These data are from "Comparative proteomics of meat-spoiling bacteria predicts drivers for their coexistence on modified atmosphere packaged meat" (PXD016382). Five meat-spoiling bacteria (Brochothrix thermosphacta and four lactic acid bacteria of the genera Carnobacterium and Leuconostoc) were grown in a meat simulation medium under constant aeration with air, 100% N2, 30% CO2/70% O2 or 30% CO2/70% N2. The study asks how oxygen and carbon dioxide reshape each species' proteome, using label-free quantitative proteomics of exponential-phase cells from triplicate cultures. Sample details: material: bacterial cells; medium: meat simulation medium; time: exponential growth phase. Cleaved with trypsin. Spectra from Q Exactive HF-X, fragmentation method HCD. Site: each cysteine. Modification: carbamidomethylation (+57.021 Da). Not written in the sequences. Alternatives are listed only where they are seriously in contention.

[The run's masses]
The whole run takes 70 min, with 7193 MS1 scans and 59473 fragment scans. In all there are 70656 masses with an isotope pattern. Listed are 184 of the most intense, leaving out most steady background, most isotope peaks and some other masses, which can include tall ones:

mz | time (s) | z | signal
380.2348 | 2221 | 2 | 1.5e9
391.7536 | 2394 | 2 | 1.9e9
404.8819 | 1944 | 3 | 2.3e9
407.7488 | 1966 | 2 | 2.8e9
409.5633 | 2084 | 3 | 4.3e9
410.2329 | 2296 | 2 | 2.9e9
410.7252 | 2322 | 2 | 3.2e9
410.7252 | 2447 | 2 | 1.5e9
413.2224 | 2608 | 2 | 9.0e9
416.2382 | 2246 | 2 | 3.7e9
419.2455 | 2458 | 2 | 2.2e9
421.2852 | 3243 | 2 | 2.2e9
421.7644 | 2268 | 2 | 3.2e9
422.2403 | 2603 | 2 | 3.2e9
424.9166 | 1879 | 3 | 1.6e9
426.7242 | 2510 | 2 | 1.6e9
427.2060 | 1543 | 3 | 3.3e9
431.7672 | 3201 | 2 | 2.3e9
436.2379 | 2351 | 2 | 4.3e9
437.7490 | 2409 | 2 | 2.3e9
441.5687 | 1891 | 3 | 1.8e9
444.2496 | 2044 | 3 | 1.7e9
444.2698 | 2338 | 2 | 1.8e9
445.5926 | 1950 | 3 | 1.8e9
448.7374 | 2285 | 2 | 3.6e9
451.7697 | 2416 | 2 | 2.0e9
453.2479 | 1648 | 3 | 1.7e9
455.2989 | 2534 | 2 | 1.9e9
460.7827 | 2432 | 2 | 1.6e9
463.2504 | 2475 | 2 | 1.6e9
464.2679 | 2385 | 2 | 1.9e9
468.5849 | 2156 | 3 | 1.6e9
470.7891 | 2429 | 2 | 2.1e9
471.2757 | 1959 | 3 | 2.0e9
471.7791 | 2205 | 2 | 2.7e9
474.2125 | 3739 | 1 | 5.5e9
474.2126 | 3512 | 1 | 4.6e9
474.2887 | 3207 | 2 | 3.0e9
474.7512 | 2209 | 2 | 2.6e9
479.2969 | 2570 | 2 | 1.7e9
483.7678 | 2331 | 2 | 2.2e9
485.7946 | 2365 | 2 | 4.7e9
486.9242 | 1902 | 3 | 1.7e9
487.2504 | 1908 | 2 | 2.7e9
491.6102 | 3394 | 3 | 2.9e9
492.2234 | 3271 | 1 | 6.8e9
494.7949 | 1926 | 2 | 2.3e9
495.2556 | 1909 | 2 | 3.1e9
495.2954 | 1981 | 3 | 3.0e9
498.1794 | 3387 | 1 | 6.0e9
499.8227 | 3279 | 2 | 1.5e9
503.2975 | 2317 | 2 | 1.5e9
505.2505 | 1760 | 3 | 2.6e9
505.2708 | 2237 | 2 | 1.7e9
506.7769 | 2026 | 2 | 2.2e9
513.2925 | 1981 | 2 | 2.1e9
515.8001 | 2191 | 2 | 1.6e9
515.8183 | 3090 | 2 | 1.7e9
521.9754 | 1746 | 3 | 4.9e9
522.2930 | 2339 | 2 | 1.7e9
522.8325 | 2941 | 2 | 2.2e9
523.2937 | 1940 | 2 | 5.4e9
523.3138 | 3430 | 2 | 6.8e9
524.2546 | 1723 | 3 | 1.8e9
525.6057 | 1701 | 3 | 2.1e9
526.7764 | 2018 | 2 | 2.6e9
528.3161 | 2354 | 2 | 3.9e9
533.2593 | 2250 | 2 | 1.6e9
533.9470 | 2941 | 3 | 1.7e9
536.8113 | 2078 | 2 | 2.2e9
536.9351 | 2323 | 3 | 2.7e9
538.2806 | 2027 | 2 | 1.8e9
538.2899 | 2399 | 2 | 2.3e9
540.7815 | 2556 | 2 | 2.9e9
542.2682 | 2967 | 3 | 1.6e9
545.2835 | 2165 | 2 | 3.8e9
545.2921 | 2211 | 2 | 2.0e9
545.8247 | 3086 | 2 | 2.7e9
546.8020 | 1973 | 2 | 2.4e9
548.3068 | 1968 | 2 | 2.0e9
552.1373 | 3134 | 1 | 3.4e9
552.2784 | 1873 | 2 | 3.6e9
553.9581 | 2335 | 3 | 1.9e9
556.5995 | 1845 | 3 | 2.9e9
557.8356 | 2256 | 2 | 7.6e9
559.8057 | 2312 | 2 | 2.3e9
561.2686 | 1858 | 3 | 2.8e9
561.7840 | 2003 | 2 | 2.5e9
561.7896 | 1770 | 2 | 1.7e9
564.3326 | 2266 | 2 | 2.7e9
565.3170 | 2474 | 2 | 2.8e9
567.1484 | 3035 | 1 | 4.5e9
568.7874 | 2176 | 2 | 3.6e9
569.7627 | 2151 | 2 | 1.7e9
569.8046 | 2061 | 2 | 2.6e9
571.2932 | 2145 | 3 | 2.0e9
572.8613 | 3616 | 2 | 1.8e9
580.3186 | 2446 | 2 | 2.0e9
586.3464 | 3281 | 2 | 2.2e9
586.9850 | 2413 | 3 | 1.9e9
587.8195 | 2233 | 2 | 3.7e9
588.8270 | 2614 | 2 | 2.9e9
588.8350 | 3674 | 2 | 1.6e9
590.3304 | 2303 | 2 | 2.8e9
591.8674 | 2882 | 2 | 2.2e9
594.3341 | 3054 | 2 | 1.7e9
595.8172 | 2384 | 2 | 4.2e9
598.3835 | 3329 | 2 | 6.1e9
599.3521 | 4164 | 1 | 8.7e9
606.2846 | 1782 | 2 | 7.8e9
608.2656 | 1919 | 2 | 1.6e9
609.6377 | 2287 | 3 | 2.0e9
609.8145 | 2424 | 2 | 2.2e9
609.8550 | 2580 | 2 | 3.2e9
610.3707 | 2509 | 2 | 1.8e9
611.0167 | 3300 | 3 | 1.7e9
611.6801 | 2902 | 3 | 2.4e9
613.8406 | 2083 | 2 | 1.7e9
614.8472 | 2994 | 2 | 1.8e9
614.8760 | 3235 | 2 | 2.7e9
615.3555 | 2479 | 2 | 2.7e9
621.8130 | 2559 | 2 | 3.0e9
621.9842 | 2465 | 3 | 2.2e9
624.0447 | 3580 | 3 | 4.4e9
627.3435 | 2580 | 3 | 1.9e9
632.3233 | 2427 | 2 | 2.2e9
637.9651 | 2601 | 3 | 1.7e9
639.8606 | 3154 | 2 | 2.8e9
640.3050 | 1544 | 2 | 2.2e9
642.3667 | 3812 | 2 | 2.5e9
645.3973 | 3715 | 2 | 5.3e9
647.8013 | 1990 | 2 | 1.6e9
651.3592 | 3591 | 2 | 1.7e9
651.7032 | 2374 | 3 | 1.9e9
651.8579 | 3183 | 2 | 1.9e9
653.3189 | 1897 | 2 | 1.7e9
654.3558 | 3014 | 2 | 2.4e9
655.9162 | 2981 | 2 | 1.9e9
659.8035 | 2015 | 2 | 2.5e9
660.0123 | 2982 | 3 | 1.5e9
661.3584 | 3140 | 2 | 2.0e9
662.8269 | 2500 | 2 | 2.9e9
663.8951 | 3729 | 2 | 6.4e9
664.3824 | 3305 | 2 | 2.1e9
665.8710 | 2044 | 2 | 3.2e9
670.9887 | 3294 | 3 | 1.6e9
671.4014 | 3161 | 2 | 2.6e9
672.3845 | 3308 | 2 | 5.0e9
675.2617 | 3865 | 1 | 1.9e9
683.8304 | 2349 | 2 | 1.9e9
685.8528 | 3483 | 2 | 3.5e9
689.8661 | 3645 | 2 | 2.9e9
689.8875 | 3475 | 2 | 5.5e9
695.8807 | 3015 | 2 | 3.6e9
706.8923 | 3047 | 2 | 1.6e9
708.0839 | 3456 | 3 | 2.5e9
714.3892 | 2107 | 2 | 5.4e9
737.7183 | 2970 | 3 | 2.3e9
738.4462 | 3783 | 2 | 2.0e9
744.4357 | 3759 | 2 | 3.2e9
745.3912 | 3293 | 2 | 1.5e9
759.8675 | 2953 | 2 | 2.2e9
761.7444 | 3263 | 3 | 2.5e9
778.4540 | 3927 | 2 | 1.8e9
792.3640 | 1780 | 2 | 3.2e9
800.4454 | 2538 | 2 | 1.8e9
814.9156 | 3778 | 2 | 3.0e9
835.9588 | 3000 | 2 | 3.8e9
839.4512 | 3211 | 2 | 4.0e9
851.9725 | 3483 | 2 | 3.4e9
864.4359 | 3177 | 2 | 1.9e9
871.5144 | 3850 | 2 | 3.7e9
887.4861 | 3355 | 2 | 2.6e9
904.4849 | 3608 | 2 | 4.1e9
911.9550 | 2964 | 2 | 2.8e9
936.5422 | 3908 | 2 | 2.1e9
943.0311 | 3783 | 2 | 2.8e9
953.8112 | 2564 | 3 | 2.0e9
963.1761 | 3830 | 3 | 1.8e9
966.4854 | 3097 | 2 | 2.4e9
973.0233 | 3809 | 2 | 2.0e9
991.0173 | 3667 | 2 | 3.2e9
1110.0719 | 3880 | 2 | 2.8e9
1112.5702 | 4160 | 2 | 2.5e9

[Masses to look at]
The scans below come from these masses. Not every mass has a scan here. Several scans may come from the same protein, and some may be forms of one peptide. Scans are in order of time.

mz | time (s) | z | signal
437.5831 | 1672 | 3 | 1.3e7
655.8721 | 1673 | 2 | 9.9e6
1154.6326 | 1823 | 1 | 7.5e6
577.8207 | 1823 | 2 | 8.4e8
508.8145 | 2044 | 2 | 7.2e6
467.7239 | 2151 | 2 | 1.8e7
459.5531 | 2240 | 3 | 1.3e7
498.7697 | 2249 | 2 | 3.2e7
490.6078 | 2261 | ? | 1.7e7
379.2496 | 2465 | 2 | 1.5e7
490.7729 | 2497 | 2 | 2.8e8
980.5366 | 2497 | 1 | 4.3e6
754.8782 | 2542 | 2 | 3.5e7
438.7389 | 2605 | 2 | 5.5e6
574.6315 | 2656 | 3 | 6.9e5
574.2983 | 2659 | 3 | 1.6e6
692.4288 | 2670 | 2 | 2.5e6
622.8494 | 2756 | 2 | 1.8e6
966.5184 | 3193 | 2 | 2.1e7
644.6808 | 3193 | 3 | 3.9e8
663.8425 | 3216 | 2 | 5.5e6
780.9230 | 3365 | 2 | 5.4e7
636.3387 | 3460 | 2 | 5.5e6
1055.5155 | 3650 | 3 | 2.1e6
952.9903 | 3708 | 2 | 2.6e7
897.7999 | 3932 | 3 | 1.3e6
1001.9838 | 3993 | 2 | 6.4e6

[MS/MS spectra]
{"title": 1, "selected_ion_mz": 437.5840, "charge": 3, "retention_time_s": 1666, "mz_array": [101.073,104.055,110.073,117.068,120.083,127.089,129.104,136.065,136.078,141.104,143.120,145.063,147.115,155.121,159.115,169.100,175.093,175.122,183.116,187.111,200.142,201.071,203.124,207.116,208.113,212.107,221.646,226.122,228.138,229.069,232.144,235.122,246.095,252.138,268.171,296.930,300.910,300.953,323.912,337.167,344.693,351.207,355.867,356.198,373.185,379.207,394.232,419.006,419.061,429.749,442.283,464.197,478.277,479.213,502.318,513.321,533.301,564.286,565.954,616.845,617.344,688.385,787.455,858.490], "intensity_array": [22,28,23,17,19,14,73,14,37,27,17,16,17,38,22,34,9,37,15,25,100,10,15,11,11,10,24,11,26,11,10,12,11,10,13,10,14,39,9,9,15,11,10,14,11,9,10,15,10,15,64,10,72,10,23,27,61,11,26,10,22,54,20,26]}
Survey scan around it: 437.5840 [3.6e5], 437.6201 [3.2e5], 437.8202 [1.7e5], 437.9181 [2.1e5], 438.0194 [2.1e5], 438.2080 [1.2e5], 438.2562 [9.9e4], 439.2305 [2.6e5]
Ranking:
  NIQPAVADQAKR, probability 99%
From: NAD(P)H:quinone oxidoreductase (wrbA, A0A2R8A1T9)
Ion assignments: [(101.073, "imm Q"), (175.122, "y(1)"), (200.142, "a(2)"), (228.138, "b(2)"), (268.171, "int(PAV)"), (344.693, "y(6)^2+"), (356.198, "b(3)"), (394.232, "y(7)^2+"), (429.749, "y(8)^2+"), (478.277, "y(9)^2+"), (502.318, "y(4)"), (533.301, "y(10)-H2O^2+"), (617.344, "y(5)"), (688.385, "y(6)"), (787.455, "y(7)"), (858.490, "y(8)")]

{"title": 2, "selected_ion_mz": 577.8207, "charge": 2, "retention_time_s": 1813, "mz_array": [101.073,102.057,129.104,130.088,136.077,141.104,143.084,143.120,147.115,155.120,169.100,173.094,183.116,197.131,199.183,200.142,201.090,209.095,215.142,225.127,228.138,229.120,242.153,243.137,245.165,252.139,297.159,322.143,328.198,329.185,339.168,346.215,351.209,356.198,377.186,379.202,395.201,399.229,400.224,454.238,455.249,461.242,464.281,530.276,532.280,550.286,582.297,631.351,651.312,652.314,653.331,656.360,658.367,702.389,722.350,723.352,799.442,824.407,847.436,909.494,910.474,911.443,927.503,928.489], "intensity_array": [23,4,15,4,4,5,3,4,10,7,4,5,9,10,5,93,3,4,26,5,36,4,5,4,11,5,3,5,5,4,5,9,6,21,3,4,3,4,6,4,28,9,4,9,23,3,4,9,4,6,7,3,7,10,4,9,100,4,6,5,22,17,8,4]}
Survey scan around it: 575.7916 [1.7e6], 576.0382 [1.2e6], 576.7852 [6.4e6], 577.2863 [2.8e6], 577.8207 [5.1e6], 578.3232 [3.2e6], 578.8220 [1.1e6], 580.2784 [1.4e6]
Compared with scan 1, the neutral mass is about 156.10 Da lighter. Recurring here: that scan's b(2) and b(3). Moved by the same mass: scan 1's y(4) to 346.215 (y(3) here), y(5) to 461.242 (y(4) here), y(6) to 532.280 (y(5) here), y(7) to 631.351 (y(6) here), y(8) to 702.389 (y(7) here).
Ranking:
  NIQPAVADQAK, probability 99%
From: NAD(P)H:quinone oxidoreductase (wrbA, A0A2R8A1T9)
Ion assignments: [(101.073, "imm Q"), (129.104, "y(1)-H2O"), (130.088, "y(1)-NH3"), (141.104, "int(PA-CO)"), (147.115, "y(1)"), (169.100, "int(PA)"), (200.142, "a(2)"), (228.138, "b(2)"), (242.153, "int(IQ)"), (297.159, "int(QPA)"), (329.185, "y(3)-NH3"), (339.168, "b(3)-NH3"), (346.215, "y(3)"), (356.198, "b(3)"), (400.224, "y(8)^2+"), (454.238, "int(PAVAD)"), (455.249, "y(9)-H2O^2+"), (461.242, "y(4)"), (532.280, "y(5)"), (582.297, "int(PAVADQ)"), (631.351, "y(6)"), (702.389, "y(7)"), (799.442, "y(8)"), (909.494, "y(9)-H2O"), (910.474, "y(9)-NH3"), (927.503, "y(9)")]

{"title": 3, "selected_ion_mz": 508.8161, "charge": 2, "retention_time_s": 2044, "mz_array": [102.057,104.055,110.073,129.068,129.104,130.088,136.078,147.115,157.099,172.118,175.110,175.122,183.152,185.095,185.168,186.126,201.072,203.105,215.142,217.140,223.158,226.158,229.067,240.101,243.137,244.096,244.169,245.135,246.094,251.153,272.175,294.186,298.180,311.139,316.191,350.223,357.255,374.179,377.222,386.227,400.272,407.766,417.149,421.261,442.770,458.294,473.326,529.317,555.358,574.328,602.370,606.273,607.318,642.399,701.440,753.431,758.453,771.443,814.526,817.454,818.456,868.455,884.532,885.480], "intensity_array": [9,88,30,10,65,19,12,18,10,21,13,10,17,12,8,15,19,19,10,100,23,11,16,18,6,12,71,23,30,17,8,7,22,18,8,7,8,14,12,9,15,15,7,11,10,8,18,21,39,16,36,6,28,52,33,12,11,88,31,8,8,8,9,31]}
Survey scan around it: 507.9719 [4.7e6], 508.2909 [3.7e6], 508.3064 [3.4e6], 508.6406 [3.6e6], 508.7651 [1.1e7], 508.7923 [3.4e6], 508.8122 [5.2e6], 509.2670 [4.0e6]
Ranking:
  TTLVEGLKR, probability 99%
From: cysteine-S-conjugate beta-lyase (MX635_10415, A0A5E9H4T8)
Ion assignments: [(102.057, "imm E"), (175.110, "a(2)"), (175.122, "y(1)"), (185.095, "b(2)-H2O"), (203.105, "b(2)"), (298.180, "b(3)-H2O"), (316.191, "b(3)"), (407.766, "y(7)^2+"), (458.294, "y(8)^2+"), (473.326, "y(4)"), (602.370, "y(5)"), (701.440, "y(6)"), (814.526, "y(7)")]
Probable second peptide in the scan: HIVAVGKPIPAYEK [z=3] - y(1) 147.115, b(2) 251.153, b(3) 350.223, b(4) 421.261, y(5) 607.318, y(7) 817.454

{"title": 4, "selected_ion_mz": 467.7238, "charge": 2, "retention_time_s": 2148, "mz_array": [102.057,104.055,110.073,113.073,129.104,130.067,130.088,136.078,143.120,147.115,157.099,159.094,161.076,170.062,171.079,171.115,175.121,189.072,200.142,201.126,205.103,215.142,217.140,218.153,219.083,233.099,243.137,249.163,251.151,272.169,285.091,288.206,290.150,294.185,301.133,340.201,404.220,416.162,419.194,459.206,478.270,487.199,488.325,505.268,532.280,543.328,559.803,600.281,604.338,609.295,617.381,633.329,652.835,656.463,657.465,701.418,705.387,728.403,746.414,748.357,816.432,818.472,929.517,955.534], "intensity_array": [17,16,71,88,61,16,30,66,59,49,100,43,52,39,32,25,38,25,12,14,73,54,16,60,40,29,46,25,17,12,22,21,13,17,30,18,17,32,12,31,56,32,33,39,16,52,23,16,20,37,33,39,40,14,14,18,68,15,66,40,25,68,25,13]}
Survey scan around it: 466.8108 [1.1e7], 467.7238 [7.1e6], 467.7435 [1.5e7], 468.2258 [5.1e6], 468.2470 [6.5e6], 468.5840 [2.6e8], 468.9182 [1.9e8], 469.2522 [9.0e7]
Ranking:
  WDTLEDR, probability 90%
From: cysteine-S-conjugate beta-lyase (MX635_10415, A0A5E9H4T8)
Ion assignments: [(102.057, "imm E"), (159.094, "imm W"), (175.121, "y(1)"), (290.150, "y(2)"), (419.194, "y(3)"), (459.206, "prec-NH3^2+"), (532.280, "y(4)"), (633.329, "y(5)"), (748.357, "y(6)")]
Probable second peptide in the scan: VADYHLTVTGEAK [z=3] - y(1) 147.115, b(2) 171.115, y(2) 218.153, y(4) 404.220, y(5) 505.268, y(6) 604.338, y(7) 705.387, y(8) 818.472, y(9) 955.534

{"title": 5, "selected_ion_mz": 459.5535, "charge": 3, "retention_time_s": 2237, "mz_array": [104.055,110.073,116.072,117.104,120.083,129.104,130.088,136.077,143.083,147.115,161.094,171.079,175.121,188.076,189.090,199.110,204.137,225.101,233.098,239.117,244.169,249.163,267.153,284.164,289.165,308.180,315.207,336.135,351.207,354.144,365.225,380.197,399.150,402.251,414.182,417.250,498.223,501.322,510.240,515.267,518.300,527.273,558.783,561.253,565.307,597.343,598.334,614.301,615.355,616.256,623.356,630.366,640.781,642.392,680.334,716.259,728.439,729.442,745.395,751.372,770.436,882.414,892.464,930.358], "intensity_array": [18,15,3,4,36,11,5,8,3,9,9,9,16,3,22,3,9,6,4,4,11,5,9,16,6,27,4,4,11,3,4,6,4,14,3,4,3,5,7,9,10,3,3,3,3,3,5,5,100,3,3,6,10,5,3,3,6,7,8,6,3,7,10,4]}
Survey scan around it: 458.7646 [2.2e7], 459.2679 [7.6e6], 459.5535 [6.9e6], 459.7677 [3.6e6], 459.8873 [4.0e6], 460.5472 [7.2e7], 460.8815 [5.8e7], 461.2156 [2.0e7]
Ranking:
  MESHFDEVINR, probability 99%
From: cysteine-S-conjugate beta-lyase (MX635_10415, A0A5E9H4T8)
Ion assignments: [(104.055, "imm M"), (110.073, "imm H"), (120.083, "imm F"), (175.121, "y(1)"), (233.098, "a(2)"), (289.165, "y(2)"), (336.135, "int(ESH-H2O)"), (354.144, "int(ESH)"), (402.251, "y(3)"), (501.322, "y(4)"), (515.267, "y(8)^2+"), (558.783, "y(9)^2+"), (614.301, "y(10)-H2O^2+"), (630.366, "y(5)"), (745.395, "y(6)"), (892.464, "y(7)")]
Probable second peptide in the scan: VCTHMADVDFGK [z=3] - y(1) 147.115, y(2) 204.137, y(3) 351.207, b(4) 498.223, y(5) 565.307, y(6) 680.334, y(7) 751.372, y(8) 882.414

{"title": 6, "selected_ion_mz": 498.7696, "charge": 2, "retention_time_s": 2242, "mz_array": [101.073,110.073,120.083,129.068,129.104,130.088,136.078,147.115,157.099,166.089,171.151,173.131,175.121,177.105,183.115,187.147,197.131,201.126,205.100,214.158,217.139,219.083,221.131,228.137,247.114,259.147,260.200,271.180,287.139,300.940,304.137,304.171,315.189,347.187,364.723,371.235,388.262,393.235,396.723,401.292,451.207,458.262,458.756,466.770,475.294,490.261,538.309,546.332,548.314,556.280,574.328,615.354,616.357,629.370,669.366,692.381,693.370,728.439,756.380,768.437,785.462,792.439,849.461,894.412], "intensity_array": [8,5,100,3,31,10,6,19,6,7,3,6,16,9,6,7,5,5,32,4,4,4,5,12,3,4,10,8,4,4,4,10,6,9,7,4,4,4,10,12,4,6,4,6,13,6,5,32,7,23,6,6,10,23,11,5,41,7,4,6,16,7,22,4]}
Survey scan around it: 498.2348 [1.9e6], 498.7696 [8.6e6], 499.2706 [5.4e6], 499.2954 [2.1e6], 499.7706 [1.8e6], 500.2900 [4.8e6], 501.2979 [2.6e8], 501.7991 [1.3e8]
Ranking:
  FGVM(ox)ASQLK, probability 99%
From: NAD(P)H:quinone oxidoreductase (wrbA, A0A2R8A1T9)
Ion assignments: [(101.073, "imm Q"), (120.083, "imm F"), (129.104, "y(1)-H2O"), (130.088, "y(1)-NH3"), (147.115, "y(1)"), (157.099, "int(GV)"), (177.105, "a(2)"), (205.100, "b(2)"), (219.083, "int(M(ox)A)"), (247.114, "int(VM(ox))"), (260.200, "y(2)"), (287.139, "int(ASQ)"), (304.137, "int(GVM(ox))"), (304.171, "b(3)"), (315.189, "y(6)-CH4SO^2+"), (347.187, "y(6)^2+"), (364.723, "y(7)-CH4SO^2+"), (371.235, "y(3)-NH3"), (388.262, "y(3)"), (396.723, "y(7)^2+"), (451.207, "b(4)"), (458.262, "y(4)-NH3"), (466.770, "prec-CH4SO^2+"), (475.294, "y(4)"), (490.261, "prec-NH3^2+"), (546.332, "y(5)"), (629.370, "y(6)-CH4SO"), (693.370, "y(6)"), (728.439, "y(7)-CH4SO"), (785.462, "y(8)-CH4SO"), (792.439, "y(7)"), (849.461, "y(8)")]

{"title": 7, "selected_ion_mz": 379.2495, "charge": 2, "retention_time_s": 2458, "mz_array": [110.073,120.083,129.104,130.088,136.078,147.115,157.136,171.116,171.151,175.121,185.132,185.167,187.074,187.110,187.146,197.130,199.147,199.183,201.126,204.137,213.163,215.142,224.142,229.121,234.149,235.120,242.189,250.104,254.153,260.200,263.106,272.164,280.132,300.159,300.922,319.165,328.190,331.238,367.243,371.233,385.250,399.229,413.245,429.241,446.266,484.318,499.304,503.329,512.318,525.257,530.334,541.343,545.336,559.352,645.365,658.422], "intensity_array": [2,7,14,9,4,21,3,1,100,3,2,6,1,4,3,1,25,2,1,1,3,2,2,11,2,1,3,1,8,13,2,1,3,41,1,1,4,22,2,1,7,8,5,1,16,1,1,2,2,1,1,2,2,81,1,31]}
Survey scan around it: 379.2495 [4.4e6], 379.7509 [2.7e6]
Ranking:
  VVLDALK, probability 98%
From: cysteine-S-conjugate beta-lyase (MX635_10415, A0A5E9H4T8)
Ion assignments: [(129.104, "y(1)-H2O"), (130.088, "y(1)-NH3"), (147.115, "y(1)"), (157.136, "int(AL-CO)"), (171.151, "a(2)"), (185.132, "int(AL)"), (185.167, "int(VL-CO)"), (187.074, "int(DA)"), (199.147, "b(2)"), (201.126, "int(LD-CO)"), (213.163, "int(VL)"), (229.121, "int(LD)"), (242.189, "y(2)-H2O"), (260.200, "y(2)"), (300.159, "int(LDA)"), (328.190, "int(VLD)"), (331.238, "y(3)"), (399.229, "int(VLDA)"), (413.245, "int(LDAL)"), (429.241, "y(4)-NH3"), (446.266, "y(4)"), (541.343, "y(5)-H2O"), (559.352, "y(5)"), (658.422, "y(6)")]

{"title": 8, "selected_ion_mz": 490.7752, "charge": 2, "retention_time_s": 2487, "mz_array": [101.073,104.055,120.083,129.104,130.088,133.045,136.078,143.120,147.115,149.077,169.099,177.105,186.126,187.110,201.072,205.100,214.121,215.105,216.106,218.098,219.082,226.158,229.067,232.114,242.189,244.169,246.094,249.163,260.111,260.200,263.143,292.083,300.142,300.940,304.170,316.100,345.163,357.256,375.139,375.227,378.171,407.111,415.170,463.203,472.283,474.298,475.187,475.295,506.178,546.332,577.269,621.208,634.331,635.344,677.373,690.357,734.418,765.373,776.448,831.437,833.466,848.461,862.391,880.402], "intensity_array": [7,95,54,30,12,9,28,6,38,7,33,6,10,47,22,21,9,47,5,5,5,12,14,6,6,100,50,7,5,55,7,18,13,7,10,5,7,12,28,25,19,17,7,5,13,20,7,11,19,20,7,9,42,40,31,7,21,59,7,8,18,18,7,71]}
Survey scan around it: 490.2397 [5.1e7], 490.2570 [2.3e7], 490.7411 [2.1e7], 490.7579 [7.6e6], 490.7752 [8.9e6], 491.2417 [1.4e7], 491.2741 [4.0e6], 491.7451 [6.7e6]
Against scan 6, this peptide measures about 15.99 Da lighter. Shared peaks include that scan's b(2), b(3), y(1), y(2), y(4) and y(5). Shifted by that mass: that scan's y(6) to 677.373, y(7) to 776.448, y(8) to 833.466.
Ranking:
  FGVMASQLK, probability 90%
From: NAD(P)H:quinone oxidoreductase (wrbA, A0A2R8A1T9)
Ion assignments: [(101.073, "imm Q"), (104.055, "imm M"), (120.083, "imm F"), (129.104, "y(1)-H2O"), (130.088, "y(1)-NH3"), (147.115, "y(1)"), (177.105, "a(2)"), (205.100, "b(2)"), (242.189, "y(2)-H2O"), (260.200, "y(2)"), (304.170, "b(3)"), (475.295, "y(4)"), (546.332, "y(5)"), (677.373, "y(6)"), (776.448, "y(7)"), (833.466, "y(8)")]
Probable second peptide in the scan: MNVYDIPK [z=2] - y(2) 244.169, b(2) 246.094, b(3) 345.163, y(3) 357.256, y(4) 472.283, y(5) 635.344, y(6) 734.418, y(7) 848.461

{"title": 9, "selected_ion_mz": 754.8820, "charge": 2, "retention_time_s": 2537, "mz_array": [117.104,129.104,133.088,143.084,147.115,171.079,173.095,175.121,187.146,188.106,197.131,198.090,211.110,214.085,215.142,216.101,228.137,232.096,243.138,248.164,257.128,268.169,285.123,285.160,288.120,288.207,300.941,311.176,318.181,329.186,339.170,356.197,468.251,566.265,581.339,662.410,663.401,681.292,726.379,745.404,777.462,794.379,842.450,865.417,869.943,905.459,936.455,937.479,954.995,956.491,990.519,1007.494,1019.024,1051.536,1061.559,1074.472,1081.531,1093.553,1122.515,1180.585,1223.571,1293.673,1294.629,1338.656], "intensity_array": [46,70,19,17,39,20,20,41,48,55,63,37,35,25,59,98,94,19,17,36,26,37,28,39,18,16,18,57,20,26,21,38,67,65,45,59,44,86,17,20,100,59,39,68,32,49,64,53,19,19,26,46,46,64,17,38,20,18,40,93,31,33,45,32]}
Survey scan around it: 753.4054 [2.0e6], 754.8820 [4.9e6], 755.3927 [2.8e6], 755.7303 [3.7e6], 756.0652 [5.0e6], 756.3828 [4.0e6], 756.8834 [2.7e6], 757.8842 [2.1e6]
Ranking:
  NTLENCPVLGYTK, probability 99%
From: cysteine-S-conjugate beta-lyase (MX635_10415, A0A5E9H4T8)
Ion assignments: [(129.104, "y(1)-H2O"), (147.115, "y(1)"), (188.106, "a(2)"), (198.090, "b(2)-H2O"), (216.101, "b(2)"), (248.164, "y(2)"), (311.176, "b(3)-H2O"), (329.186, "b(3)"), (468.251, "y(4)"), (581.339, "y(5)"), (777.462, "y(7)"), (1051.536, "y(9)"), (1180.585, "y(10)"), (1293.673, "y(11)")]
Probable second peptide in the scan: VQGAVAGVMISASHNPAQDNGIK [z=3] - b(2) 228.137, b(3) 285.160, b(4) 356.197, y(8) 842.450, y(9) 956.491, y(10) 1093.553, y(13) 1338.656

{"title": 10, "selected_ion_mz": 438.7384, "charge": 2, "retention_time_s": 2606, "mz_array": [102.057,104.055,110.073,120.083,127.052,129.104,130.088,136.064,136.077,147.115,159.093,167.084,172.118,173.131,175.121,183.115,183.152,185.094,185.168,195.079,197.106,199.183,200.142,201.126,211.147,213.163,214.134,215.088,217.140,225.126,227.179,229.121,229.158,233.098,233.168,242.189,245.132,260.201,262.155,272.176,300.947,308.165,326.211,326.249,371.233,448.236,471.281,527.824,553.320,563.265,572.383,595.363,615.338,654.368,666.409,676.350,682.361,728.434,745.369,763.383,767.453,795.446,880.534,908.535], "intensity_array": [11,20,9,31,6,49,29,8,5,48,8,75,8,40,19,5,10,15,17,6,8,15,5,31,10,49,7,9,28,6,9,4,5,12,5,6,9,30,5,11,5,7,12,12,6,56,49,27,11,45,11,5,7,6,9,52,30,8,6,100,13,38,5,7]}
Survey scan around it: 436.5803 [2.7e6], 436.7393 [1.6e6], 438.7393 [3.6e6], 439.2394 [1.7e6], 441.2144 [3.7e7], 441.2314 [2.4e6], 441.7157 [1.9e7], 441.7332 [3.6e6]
Ranking:
  ISIDWSR, probability 99%
From: 6-phospho-beta-glucosidase (CKN69_04130, A0A7Z8D2D8)
Ion assignments: [(159.093, "imm W"), (173.131, "a(2)"), (175.121, "y(1)"), (183.115, "b(2)-H2O"), (201.126, "b(2)"), (262.155, "y(2)"), (448.236, "y(3)"), (563.265, "y(4)"), (676.350, "y(5)"), (745.369, "y(6)-H2O"), (763.383, "y(6)")]

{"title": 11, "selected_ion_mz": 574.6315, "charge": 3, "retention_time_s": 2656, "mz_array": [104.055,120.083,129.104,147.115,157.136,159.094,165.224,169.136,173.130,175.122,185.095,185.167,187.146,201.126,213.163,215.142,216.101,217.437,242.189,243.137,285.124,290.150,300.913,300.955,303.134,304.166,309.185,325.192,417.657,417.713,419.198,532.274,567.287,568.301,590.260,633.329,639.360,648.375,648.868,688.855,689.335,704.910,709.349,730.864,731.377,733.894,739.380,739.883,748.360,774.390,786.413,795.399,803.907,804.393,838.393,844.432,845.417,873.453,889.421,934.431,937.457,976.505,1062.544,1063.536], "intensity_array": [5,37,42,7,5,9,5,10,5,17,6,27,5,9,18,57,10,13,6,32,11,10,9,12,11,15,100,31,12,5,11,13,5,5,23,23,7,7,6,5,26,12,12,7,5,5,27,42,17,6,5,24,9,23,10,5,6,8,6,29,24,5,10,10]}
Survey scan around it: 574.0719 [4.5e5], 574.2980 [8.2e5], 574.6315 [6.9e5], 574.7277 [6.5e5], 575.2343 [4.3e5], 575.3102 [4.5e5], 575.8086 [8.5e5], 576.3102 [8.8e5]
Ranking:
  LETNSIKWDTLEDR at M+2, probability 95%
From: cysteine-S-conjugate beta-lyase (MX635_10415, A0A5E9H4T8)
Ion assignments: [(159.094, "imm W"), (175.122, "y(1)"), (215.142, "a(2)"), (243.137, "b(2)"), (285.124, "int(TNS-H2O)"), (290.150, "y(2)"), (303.134, "int(TNS)"), (419.198, "y(3)"), (532.274, "y(4)"), (633.329, "y(5)"), (688.855, "y(11)^2+"), (730.864, "y(12)-NH3^2+"), (739.380, "y(12)^2+"), (739.883, "y(12)^2+ M+1"), (748.360, "y(6)"), (795.399, "y(13)-NH3^2+"), (803.907, "y(13)^2+"), (934.431, "y(7)"), (1062.544, "y(8)")]

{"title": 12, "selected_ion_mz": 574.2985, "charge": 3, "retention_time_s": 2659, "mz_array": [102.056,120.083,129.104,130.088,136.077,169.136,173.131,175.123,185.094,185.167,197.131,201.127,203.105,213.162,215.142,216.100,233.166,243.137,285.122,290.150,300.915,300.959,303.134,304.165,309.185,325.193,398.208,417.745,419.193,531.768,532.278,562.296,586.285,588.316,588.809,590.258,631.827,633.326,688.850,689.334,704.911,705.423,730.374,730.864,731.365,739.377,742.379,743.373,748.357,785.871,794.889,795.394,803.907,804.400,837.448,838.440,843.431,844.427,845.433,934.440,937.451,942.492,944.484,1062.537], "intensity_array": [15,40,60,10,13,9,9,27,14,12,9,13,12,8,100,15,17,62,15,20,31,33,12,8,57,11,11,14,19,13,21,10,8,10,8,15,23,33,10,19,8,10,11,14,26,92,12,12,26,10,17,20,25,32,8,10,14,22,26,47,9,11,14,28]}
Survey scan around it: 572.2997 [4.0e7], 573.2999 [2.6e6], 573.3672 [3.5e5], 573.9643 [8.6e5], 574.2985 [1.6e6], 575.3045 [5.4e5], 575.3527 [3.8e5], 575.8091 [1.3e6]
Ranking:
  LETNSIKWDTLEDR at M+1, probability 99%
From: cysteine-S-conjugate beta-lyase (MX635_10415, A0A5E9H4T8)
Ion assignments: [(102.056, "imm E"), (173.131, "int(SI-CO)"), (175.123, "y(1)"), (201.127, "int(SI)"), (215.142, "a(2)"), (216.100, "int(TN)"), (243.137, "b(2)"), (285.122, "int(TNS-H2O)"), (290.150, "y(2)"), (303.134, "int(TNS)"), (419.193, "y(3)"), (531.768, "y(8)^2+"), (532.278, "y(4)"), (586.285, "b(10)-NH3^2+"), (588.316, "y(9)^2+"), (631.827, "y(10)^2+"), (633.326, "y(5)"), (688.850, "y(11)^2+"), (730.374, "y(12)-H2O^2+"), (730.864, "y(12)-NH3^2+"), (731.365, "y(12)-NH3^2+ M+1"), (739.377, "y(12)^2+"), (748.357, "y(6)"), (794.889, "y(13)-H2O^2+"), (795.394, "y(13)-NH3^2+"), (803.907, "y(13)^2+"), (934.440, "y(7)"), (1062.537, "y(8)")]

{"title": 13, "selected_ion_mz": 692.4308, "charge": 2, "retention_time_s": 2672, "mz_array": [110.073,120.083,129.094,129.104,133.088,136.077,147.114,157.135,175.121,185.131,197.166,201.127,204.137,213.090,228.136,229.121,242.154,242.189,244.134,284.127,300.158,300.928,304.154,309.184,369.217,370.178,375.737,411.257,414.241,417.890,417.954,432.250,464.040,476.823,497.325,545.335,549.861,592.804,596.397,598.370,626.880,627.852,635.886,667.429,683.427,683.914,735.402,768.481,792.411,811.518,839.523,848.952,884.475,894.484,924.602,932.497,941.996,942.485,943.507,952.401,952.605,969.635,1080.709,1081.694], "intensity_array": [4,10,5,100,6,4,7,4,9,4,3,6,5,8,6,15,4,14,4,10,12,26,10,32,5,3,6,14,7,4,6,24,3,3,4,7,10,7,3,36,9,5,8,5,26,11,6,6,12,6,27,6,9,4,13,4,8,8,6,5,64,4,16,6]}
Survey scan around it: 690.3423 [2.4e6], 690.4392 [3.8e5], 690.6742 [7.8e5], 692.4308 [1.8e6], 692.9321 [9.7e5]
Ranking:
  RLVQVATALKN(deam)GL, probability 99%
From: NAD(P)H:quinone oxidoreductase (wrbA, A0A2R8A1T9)
Ion assignments: [(244.134, "int(ATA)"), (304.154, "y(3)"), (375.737, "b(7)-H2O^2+"), (411.257, "b(8)-H2O^2+"), (414.241, "y(4)-H2O"), (432.250, "y(4)"), (497.325, "b(4)"), (545.335, "y(5)"), (596.397, "b(5)"), (598.370, "b(11)^2+"), (626.880, "b(12)^2+"), (667.429, "b(6)"), (683.427, "prec-H2O^2+"), (683.914, "prec-NH3^2+"), (768.481, "b(7)"), (839.523, "b(8)"), (952.605, "b(9)"), (1080.709, "b(10)")]

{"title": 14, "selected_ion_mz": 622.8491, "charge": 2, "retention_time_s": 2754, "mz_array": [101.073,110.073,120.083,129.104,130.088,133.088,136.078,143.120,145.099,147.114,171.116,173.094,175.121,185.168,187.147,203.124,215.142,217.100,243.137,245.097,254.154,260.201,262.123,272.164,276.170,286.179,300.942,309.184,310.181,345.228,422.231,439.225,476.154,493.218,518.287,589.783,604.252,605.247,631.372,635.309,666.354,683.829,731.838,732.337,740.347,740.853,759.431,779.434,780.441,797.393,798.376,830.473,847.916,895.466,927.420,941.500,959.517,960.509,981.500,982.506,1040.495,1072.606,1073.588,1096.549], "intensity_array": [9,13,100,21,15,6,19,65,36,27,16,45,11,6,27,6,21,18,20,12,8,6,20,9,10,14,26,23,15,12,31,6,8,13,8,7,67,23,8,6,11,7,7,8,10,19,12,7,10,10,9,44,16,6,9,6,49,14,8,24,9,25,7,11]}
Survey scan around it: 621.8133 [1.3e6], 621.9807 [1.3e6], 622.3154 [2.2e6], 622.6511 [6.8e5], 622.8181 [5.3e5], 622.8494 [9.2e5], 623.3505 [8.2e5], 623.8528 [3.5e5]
Ranking:
  TAIEAQLEEIK, probability 99%
From: VOC family protein (MX635_10070, A0AAW8RCA3)
Ion assignments: [(101.073, "imm Q"), (129.104, "y(1)-H2O"), (130.088, "y(1)-NH3"), (145.099, "a(2)"), (147.114, "y(1)"), (173.094, "b(2)"), (260.201, "y(2)"), (286.179, "b(3)"), (518.287, "y(4)"), (631.372, "y(5)"), (759.431, "y(6)"), (830.473, "y(7)"), (941.500, "y(8)-H2O"), (959.517, "y(8)"), (1072.606, "y(9)")]
Probable second peptide in the scan: GITINTSHIEYETETR [z=3] - b(2) 171.116, y(1) 175.121, b(3) 272.164, y(2) 276.170, y(5) 635.309, y(6) 798.376, y(7) 927.420

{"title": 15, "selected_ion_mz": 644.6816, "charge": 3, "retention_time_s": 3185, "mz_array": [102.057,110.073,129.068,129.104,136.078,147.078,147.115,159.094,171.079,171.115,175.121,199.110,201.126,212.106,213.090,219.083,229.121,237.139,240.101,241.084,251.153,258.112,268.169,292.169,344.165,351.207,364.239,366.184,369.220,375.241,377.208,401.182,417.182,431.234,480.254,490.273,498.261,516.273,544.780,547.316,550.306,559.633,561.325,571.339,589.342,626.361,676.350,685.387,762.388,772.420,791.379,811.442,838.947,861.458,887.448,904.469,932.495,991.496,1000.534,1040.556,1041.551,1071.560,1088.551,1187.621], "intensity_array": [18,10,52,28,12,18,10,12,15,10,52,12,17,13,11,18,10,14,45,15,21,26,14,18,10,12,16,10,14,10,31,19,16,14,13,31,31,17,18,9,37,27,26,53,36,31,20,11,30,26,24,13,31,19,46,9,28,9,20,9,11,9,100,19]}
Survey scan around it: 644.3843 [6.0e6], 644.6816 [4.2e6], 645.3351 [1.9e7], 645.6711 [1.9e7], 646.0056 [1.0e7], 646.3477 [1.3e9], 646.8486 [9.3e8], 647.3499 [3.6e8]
Ranking:
  VHELAPDVAIDSNPLWR, probability 99%
From: NAD(P)H:quinone oxidoreductase (wrbA, A0A2R8A1T9)
Ion assignments: [(102.057, "imm E"), (110.073, "imm H"), (159.094, "imm W"), (175.121, "y(1)"), (237.139, "b(2)"), (366.184, "b(3)"), (431.234, "b(8)^2+"), (550.306, "b(5)"), (571.339, "y(4)"), (685.387, "y(5)"), (762.388, "b(7)"), (772.420, "y(6)"), (861.458, "b(8)"), (887.448, "y(7)"), (932.495, "b(9)"), (1000.534, "y(8)")]

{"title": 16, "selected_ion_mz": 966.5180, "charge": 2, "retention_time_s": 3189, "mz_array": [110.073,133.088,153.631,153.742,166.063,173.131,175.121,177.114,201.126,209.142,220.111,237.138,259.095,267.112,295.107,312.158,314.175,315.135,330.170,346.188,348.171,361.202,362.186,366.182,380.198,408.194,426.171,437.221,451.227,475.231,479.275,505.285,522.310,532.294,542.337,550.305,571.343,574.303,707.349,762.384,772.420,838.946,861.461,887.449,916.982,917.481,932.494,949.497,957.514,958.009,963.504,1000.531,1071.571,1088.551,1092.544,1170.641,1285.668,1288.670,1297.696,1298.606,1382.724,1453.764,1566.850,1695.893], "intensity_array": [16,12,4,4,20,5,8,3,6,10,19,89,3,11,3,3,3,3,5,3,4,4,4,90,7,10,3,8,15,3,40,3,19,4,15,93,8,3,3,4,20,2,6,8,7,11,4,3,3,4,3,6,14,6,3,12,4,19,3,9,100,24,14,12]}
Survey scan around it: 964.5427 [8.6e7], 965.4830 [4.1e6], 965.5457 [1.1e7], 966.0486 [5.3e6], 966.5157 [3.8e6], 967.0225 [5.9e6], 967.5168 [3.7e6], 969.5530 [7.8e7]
The same neutral mass as scan 15, at another charge and at about the same time. Recurring here: scan 15's b(7), b(8), b(9), y(1), y(4), y(6), y(7) and y(8).
Ranking:
  VHELAPDVAIDSNPLWR, probability 99%
From: NAD(P)H:quinone oxidoreductase (wrbA, A0A2R8A1T9)
Ion assignments: [(110.073, "imm H"), (175.121, "y(1)"), (209.142, "a(2)"), (237.138, "b(2)"), (267.112, "int(HE)"), (312.158, "int(PDV)"), (314.175, "int(ELA)"), (348.171, "b(3)-H2O"), (361.202, "y(2)"), (362.186, "int(HEL-H2O)"), (366.182, "b(3)"), (380.198, "int(HEL)"), (522.310, "a(5)"), (532.294, "b(5)-H2O"), (550.305, "b(5)"), (571.343, "y(4)"), (762.384, "b(7)"), (772.420, "y(6)"), (861.461, "b(8)"), (887.449, "y(7)"), (916.982, "y(16)^2+"), (917.481, "y(16)^2+ M+1"), (932.494, "b(9)"), (957.514, "prec-H2O^2+"), (958.009, "prec-NH3^2+"), (1000.531, "y(8)"), (1071.571, "y(9)"), (1170.641, "y(10)"), (1285.668, "y(11)"), (1382.724, "y(12)"), (1453.764, "y(13)"), (1566.850, "y(14)"), (1695.893, "y(15)")]
Probable second peptide in the scan: TLDEGQPVEFEIVEGNR [z=2] - b(3) 330.170, y(3) 346.188, y(4) 475.231, y(5) 574.303, y(8) 963.504, y(9) 1092.544, y(11) 1288.670

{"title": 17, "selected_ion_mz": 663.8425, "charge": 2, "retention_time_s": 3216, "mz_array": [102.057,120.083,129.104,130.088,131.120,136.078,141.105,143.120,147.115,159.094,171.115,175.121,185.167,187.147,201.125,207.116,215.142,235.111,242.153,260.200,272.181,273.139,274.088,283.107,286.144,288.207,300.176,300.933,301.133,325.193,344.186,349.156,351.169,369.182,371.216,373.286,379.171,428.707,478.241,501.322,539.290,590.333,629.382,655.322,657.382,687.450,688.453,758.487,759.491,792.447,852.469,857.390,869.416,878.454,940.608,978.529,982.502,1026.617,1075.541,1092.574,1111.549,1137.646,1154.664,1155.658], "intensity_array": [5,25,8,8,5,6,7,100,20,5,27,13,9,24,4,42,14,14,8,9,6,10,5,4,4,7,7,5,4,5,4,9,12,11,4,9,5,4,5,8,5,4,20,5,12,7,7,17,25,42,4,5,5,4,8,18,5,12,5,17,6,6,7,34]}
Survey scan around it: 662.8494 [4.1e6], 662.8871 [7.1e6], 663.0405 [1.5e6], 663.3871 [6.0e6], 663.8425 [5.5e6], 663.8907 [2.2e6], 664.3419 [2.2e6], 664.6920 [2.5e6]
Ranking:
  SFNWYQNVIR, probability 99%
From: 6-phospho-beta-glucosidase (CKN69_04130, A0A7Z8D2D8)
Ion assignments: [(120.083, "imm F"), (136.078, "imm Y"), (159.094, "imm W"), (175.121, "y(1)"), (207.116, "a(2)"), (235.111, "b(2)"), (288.207, "y(2)"), (349.156, "b(3)"), (501.322, "y(4)"), (629.382, "y(5)"), (792.447, "y(6)"), (978.529, "y(7)"), (1075.541, "y(8)-NH3"), (1092.574, "y(8)")]

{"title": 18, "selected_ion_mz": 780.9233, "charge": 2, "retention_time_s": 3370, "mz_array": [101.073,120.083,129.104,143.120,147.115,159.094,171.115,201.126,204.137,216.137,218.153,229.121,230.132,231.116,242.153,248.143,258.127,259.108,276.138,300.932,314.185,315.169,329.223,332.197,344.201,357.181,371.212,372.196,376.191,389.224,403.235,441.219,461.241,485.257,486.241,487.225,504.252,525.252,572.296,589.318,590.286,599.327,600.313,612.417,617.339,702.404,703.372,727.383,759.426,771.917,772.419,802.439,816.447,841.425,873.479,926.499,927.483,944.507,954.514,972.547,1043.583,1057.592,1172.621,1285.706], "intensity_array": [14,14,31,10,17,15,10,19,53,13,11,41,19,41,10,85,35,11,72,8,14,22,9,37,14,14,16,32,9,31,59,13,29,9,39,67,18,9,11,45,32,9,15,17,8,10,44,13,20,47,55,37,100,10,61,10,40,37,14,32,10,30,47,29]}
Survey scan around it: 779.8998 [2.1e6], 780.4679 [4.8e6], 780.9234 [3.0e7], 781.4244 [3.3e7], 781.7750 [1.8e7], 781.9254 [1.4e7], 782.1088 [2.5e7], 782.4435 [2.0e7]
Ranking:
  QFIDLQGGLWAQGK, probability 99%
From: NAD(P)H:quinone oxidoreductase (wrbA, A0A2R8A1T9)
Ion assignments: [(101.073, "a(1)"), (120.083, "imm F"), (129.104, "y(1)-H2O"), (143.120, "int(GL-CO)"), (147.115, "y(1)"), (159.094, "imm W"), (171.115, "int(GL)"), (201.126, "int(ID-CO)"), (204.137, "y(2)"), (229.121, "int(ID)"), (242.153, "int(LQ)"), (248.143, "a(2)"), (258.127, "b(2)-H2O"), (259.108, "b(2)-NH3"), (276.138, "b(2)"), (314.185, "y(3)-H2O"), (315.169, "y(3)-NH3"), (332.197, "y(3)"), (357.181, "int(DLQ)"), (371.212, "b(3)-H2O"), (372.196, "b(3)-NH3"), (376.191, "int(FID)"), (389.224, "b(3)"), (403.235, "y(4)"), (486.241, "b(4)-H2O"), (487.225, "b(4)-NH3"), (504.252, "b(4)"), (572.296, "y(5)-NH3"), (589.318, "y(5)"), (599.327, "b(5)-H2O"), (600.313, "b(5)-NH3"), (617.339, "b(5)"), (702.404, "y(6)"), (727.383, "b(6)-H2O"), (759.426, "y(7)"), (771.917, "prec-H2O^2+"), (772.419, "prec-H2O^2+ M+1"), (816.447, "y(8)"), (841.425, "b(8)-H2O"), (927.483, "y(9)-NH3"), (944.507, "y(9)"), (954.514, "b(9)-H2O"), (1057.592, "y(10)"), (1172.621, "y(11)"), (1285.706, "y(12)")]

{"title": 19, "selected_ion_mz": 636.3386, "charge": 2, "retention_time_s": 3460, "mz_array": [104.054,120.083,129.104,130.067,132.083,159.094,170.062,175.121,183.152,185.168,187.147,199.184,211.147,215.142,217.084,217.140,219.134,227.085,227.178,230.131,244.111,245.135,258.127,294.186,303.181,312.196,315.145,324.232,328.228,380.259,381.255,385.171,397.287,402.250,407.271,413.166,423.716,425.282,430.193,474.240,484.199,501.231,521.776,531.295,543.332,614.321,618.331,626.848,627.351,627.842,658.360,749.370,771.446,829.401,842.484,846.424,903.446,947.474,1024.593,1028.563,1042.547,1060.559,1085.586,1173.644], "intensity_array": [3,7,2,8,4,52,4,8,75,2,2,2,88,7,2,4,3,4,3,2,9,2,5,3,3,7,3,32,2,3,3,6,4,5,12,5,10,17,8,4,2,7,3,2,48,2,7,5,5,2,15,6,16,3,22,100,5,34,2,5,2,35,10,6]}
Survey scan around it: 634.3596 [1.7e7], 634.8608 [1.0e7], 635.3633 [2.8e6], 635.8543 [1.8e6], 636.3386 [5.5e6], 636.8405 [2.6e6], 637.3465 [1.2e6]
Ranking:
  WGWAIDPTGLR, probability 99%
From: 6-phospho-beta-glucosidase (CKN69_04130, A0A7Z8D2D8)
Ion assignments: [(159.094, "imm W"), (175.121, "y(1)"), (244.111, "b(2)"), (430.193, "b(3)"), (501.231, "b(4)"), (543.332, "y(5)"), (614.321, "b(5)"), (658.360, "y(6)"), (771.446, "y(7)"), (842.484, "y(8)"), (1028.563, "y(9)"), (1085.586, "y(10)")]

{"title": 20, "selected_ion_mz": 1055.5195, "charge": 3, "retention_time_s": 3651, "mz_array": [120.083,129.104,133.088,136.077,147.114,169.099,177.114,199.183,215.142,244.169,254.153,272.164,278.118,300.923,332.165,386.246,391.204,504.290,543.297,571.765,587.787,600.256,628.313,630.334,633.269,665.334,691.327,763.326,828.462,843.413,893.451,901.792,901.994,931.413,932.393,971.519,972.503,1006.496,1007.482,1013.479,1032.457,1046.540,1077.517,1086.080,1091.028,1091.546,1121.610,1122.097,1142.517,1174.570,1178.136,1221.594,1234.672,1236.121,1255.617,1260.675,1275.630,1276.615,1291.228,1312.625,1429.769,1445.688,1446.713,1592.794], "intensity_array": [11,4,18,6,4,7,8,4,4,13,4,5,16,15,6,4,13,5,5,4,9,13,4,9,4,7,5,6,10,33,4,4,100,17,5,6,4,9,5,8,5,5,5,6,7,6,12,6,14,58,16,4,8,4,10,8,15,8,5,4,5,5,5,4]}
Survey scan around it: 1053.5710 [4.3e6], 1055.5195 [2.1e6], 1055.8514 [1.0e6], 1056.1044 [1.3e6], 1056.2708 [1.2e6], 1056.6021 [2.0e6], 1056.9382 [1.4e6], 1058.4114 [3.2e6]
Ranking:
  LAHDIDSNFEIGCVFGLTPAYPLNCDPK at M+1, probability 90%
From: 6-phospho-beta-glucosidase (CKN69_04130, A0A7Z8D2D8)
Ion assignments: [(120.083, "imm F"), (129.104, "y(1)-H2O"), (136.077, "imm Y"), (147.114, "y(1)"), (244.169, "y(2)"), (254.153, "int(GLT-H2O)"), (272.164, "int(GLT)"), (332.165, "int(PAY)"), (571.765, "b(10)^2+"), (587.787, "y(10)^2+"), (628.313, "b(11)^2+"), (633.269, "y(5)"), (665.334, "b(6)"), (843.413, "y(7)"), (1013.479, "b(9)"), (1077.517, "y(9)"), (1142.517, "b(10)"), (1174.570, "y(10)"), (1255.617, "b(11)"), (1275.630, "y(11)"), (1312.625, "b(12)"), (1592.794, "y(14)")]

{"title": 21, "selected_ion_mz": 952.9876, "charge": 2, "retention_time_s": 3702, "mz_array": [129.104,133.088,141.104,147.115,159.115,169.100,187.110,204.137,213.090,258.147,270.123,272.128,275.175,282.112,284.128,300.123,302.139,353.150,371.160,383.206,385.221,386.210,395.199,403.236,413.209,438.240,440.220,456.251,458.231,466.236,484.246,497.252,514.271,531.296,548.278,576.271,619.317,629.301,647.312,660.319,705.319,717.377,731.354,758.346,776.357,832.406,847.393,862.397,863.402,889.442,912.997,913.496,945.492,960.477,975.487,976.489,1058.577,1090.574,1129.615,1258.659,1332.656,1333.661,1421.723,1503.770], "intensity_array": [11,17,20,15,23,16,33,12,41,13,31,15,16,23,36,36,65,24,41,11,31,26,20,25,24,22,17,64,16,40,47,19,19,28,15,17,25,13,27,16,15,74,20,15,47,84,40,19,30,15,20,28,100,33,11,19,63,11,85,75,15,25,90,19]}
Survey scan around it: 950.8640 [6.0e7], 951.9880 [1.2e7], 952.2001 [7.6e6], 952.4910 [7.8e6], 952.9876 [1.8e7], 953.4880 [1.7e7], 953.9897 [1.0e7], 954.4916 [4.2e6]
Ranking:
  APDSLYEAIIDWQQQK, probability 99%
From: cysteine-S-conjugate beta-lyase (MX635_10415, A0A5E9H4T8)
Ion assignments: [(129.104, "y(1)-H2O"), (141.104, "a(2)"), (147.115, "y(1)"), (169.100, "b(2)"), (213.090, "int(PD)"), (258.147, "y(2)-NH3"), (275.175, "y(2)"), (282.112, "int(PDS-H2O)"), (284.128, "b(3)"), (300.123, "int(PDS)"), (353.150, "b(4)-H2O"), (371.160, "b(4)"), (385.221, "y(3)-H2O"), (386.210, "y(3)-NH3"), (403.236, "y(3)"), (413.209, "int(PDSL)"), (456.251, "a(5)"), (466.236, "b(5)-H2O"), (484.246, "b(5)"), (514.271, "y(4)-NH3"), (531.296, "y(4)"), (576.271, "int(PDSLY)"), (619.317, "a(6)"), (629.301, "b(6)-H2O"), (647.312, "b(6)"), (705.319, "int(PDSLYE)"), (717.377, "y(5)"), (758.346, "b(7)-H2O"), (776.357, "b(7)"), (832.406, "y(6)"), (847.393, "b(8)"), (945.492, "y(7)"), (960.477, "b(9)"), (1058.577, "y(8)"), (1129.615, "y(9)"), (1258.659, "y(10)"), (1421.723, "y(11)")]
Probable second peptide in the scan: SVDVGINELIMAYNLHN [z=2] - b(2) 187.110, y(2) 270.123, b(3) 302.139, y(3) 383.206, b(5) 458.231, y(4) 497.252, y(5) 660.319, y(6) 731.354, y(7) 862.397, y(8) 975.487

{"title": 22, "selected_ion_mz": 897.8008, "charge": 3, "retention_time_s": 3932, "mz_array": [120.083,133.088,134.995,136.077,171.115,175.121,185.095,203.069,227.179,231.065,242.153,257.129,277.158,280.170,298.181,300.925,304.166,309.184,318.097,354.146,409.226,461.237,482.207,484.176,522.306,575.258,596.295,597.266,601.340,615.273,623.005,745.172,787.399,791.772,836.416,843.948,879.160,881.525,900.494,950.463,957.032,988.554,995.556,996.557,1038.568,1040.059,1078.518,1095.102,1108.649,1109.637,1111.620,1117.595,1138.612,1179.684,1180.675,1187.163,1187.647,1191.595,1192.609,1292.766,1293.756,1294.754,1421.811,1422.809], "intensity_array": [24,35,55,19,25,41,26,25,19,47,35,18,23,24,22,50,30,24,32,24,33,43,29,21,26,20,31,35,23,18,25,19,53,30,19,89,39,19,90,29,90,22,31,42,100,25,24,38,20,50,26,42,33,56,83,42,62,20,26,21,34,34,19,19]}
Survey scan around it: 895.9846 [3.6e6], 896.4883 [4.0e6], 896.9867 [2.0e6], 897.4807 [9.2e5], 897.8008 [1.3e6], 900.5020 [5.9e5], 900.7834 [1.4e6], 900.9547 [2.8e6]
Ranking: no reliable match

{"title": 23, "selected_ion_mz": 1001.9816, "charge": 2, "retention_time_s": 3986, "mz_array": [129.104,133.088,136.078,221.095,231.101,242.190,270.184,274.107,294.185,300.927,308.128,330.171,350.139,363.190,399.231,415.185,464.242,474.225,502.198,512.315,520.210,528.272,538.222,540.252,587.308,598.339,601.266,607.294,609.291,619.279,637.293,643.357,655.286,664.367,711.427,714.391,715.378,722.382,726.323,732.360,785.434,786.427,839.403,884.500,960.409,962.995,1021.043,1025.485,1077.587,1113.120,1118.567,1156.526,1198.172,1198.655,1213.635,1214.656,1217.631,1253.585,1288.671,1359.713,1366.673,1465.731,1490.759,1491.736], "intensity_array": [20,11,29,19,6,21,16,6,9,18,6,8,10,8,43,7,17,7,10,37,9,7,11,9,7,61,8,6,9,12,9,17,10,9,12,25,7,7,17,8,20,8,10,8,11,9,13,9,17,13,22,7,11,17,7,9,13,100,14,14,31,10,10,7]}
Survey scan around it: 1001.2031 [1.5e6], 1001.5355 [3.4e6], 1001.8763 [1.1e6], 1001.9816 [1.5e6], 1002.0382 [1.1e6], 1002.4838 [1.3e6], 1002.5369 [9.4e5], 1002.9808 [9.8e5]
Ranking:
  YGSTEVLPMWIADMDFK, probability 99%
From: cysteine-S-conjugate beta-lyase (MX635_10415, A0A5E9H4T8)
Ion assignments: [(129.104, "y(1)-H2O"), (136.078, "imm Y"), (221.095, "b(2)"), (294.185, "y(2)"), (308.128, "b(3)"), (330.171, "int(TEV)"), (415.185, "int(PMW)"), (520.210, "b(5)-H2O"), (528.272, "int(LPMW)"), (538.222, "b(5)"), (540.252, "y(4)"), (619.279, "b(6)-H2O"), (637.293, "b(6)"), (655.286, "y(5)"), (726.323, "y(6)"), (732.360, "b(7)-H2O"), (839.403, "y(7)"), (1025.485, "y(8)"), (1156.526, "y(9)"), (1253.585, "y(10)"), (1366.673, "y(11)"), (1465.731, "y(12)")]
Probable second peptide in the scan: YGESGLGLAIVQQLMNLHQANVTVTSEK [z=3] - b(3) 350.139, y(3) 363.190, y(4) 464.242, y(11) 1213.635

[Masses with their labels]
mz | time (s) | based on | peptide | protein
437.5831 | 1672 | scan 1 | NIQPAVADQAKR | wrbA
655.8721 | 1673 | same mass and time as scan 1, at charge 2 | NIQPAVADQAKR | wrbA
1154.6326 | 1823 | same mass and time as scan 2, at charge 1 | NIQPAVADQAK | wrbA
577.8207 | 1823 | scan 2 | NIQPAVADQAK | wrbA
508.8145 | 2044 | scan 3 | TTLVEGLKR | cysteine-S-conjugate beta-lyase (A0A5E9H4T8)
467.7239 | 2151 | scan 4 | WDTLEDR | cysteine-S-conjugate beta-lyase (A0A5E9H4T8)
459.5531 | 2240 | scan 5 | MESHFDEVINR | cysteine-S-conjugate beta-lyase (A0A5E9H4T8)
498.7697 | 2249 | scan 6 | FGVM(ox)ASQLK | wrbA
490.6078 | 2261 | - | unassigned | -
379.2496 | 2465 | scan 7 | VVLDALK | cysteine-S-conjugate beta-lyase (A0A5E9H4T8)
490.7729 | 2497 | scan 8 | FGVMASQLK | wrbA
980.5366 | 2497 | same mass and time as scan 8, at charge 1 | FGVMASQLK | wrbA
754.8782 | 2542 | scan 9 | NTLENCPVLGYTK | cysteine-S-conjugate beta-lyase (A0A5E9H4T8)
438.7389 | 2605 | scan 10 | ISIDWSR | 6-phospho-beta-glucosidase (A0A7Z8D2D8)
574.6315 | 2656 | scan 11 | LETNSIKWDTLEDR at M+2 | cysteine-S-conjugate beta-lyase (A0A5E9H4T8)
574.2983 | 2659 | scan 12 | LETNSIKWDTLEDR at M+1 | cysteine-S-conjugate beta-lyase (A0A5E9H4T8)
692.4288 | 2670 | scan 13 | RLVQVATALKN(deam)GL | wrbA
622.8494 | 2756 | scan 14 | TAIEAQLEEIK | VOC family protein (A0AAW8RCA3)
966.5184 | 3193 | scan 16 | VHELAPDVAIDSNPLWR | wrbA
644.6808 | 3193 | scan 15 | VHELAPDVAIDSNPLWR | wrbA
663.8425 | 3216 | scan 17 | SFNWYQNVIR | 6-phospho-beta-glucosidase (A0A7Z8D2D8)
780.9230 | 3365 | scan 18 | QFIDLQGGLWAQGK | wrbA
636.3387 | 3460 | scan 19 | WGWAIDPTGLR | 6-phospho-beta-glucosidase (A0A7Z8D2D8)
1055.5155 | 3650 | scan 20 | LAHDIDSNFEIGCVFGLTPAYPLNCDPK at M+1 | 6-phospho-beta-glucosidase (A0A7Z8D2D8)
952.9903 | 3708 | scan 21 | APDSLYEAIIDWQQQK | cysteine-S-conjugate beta-lyase (A0A5E9H4T8)
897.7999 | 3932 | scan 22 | unassigned | -
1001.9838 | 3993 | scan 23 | YGSTEVLPMWIADMDFK | cysteine-S-conjugate beta-lyase (A0A5E9H4T8)

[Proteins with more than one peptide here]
- Scans 1, 2, 6, 8, 13, 15, 16 and 18: 6 peptides of NAD(P)H:quinone oxidoreductase (wrbA, A0A2R8A1T9). These scans cover residues 40-56, 87-109 and 181-204 of its 204 residues.
- Scans 3, 4, 5, 7, 9, 11, 12, 21 and 23: 8 peptides of cysteine-S-conjugate beta-lyase (MX635_10415, A0A5E9H4T8). These scans cover residues 1-42, 46-81 and 376-384 of its 391 residues.
- Scans 10, 17, 19 and 20: 4 peptides of 6-phospho-beta-glucosidase (CKN69_04130, A0A7Z8D2D8). These scans cover residues 84-90, 224-251, 344-354 and 459-468 of its 473 residues.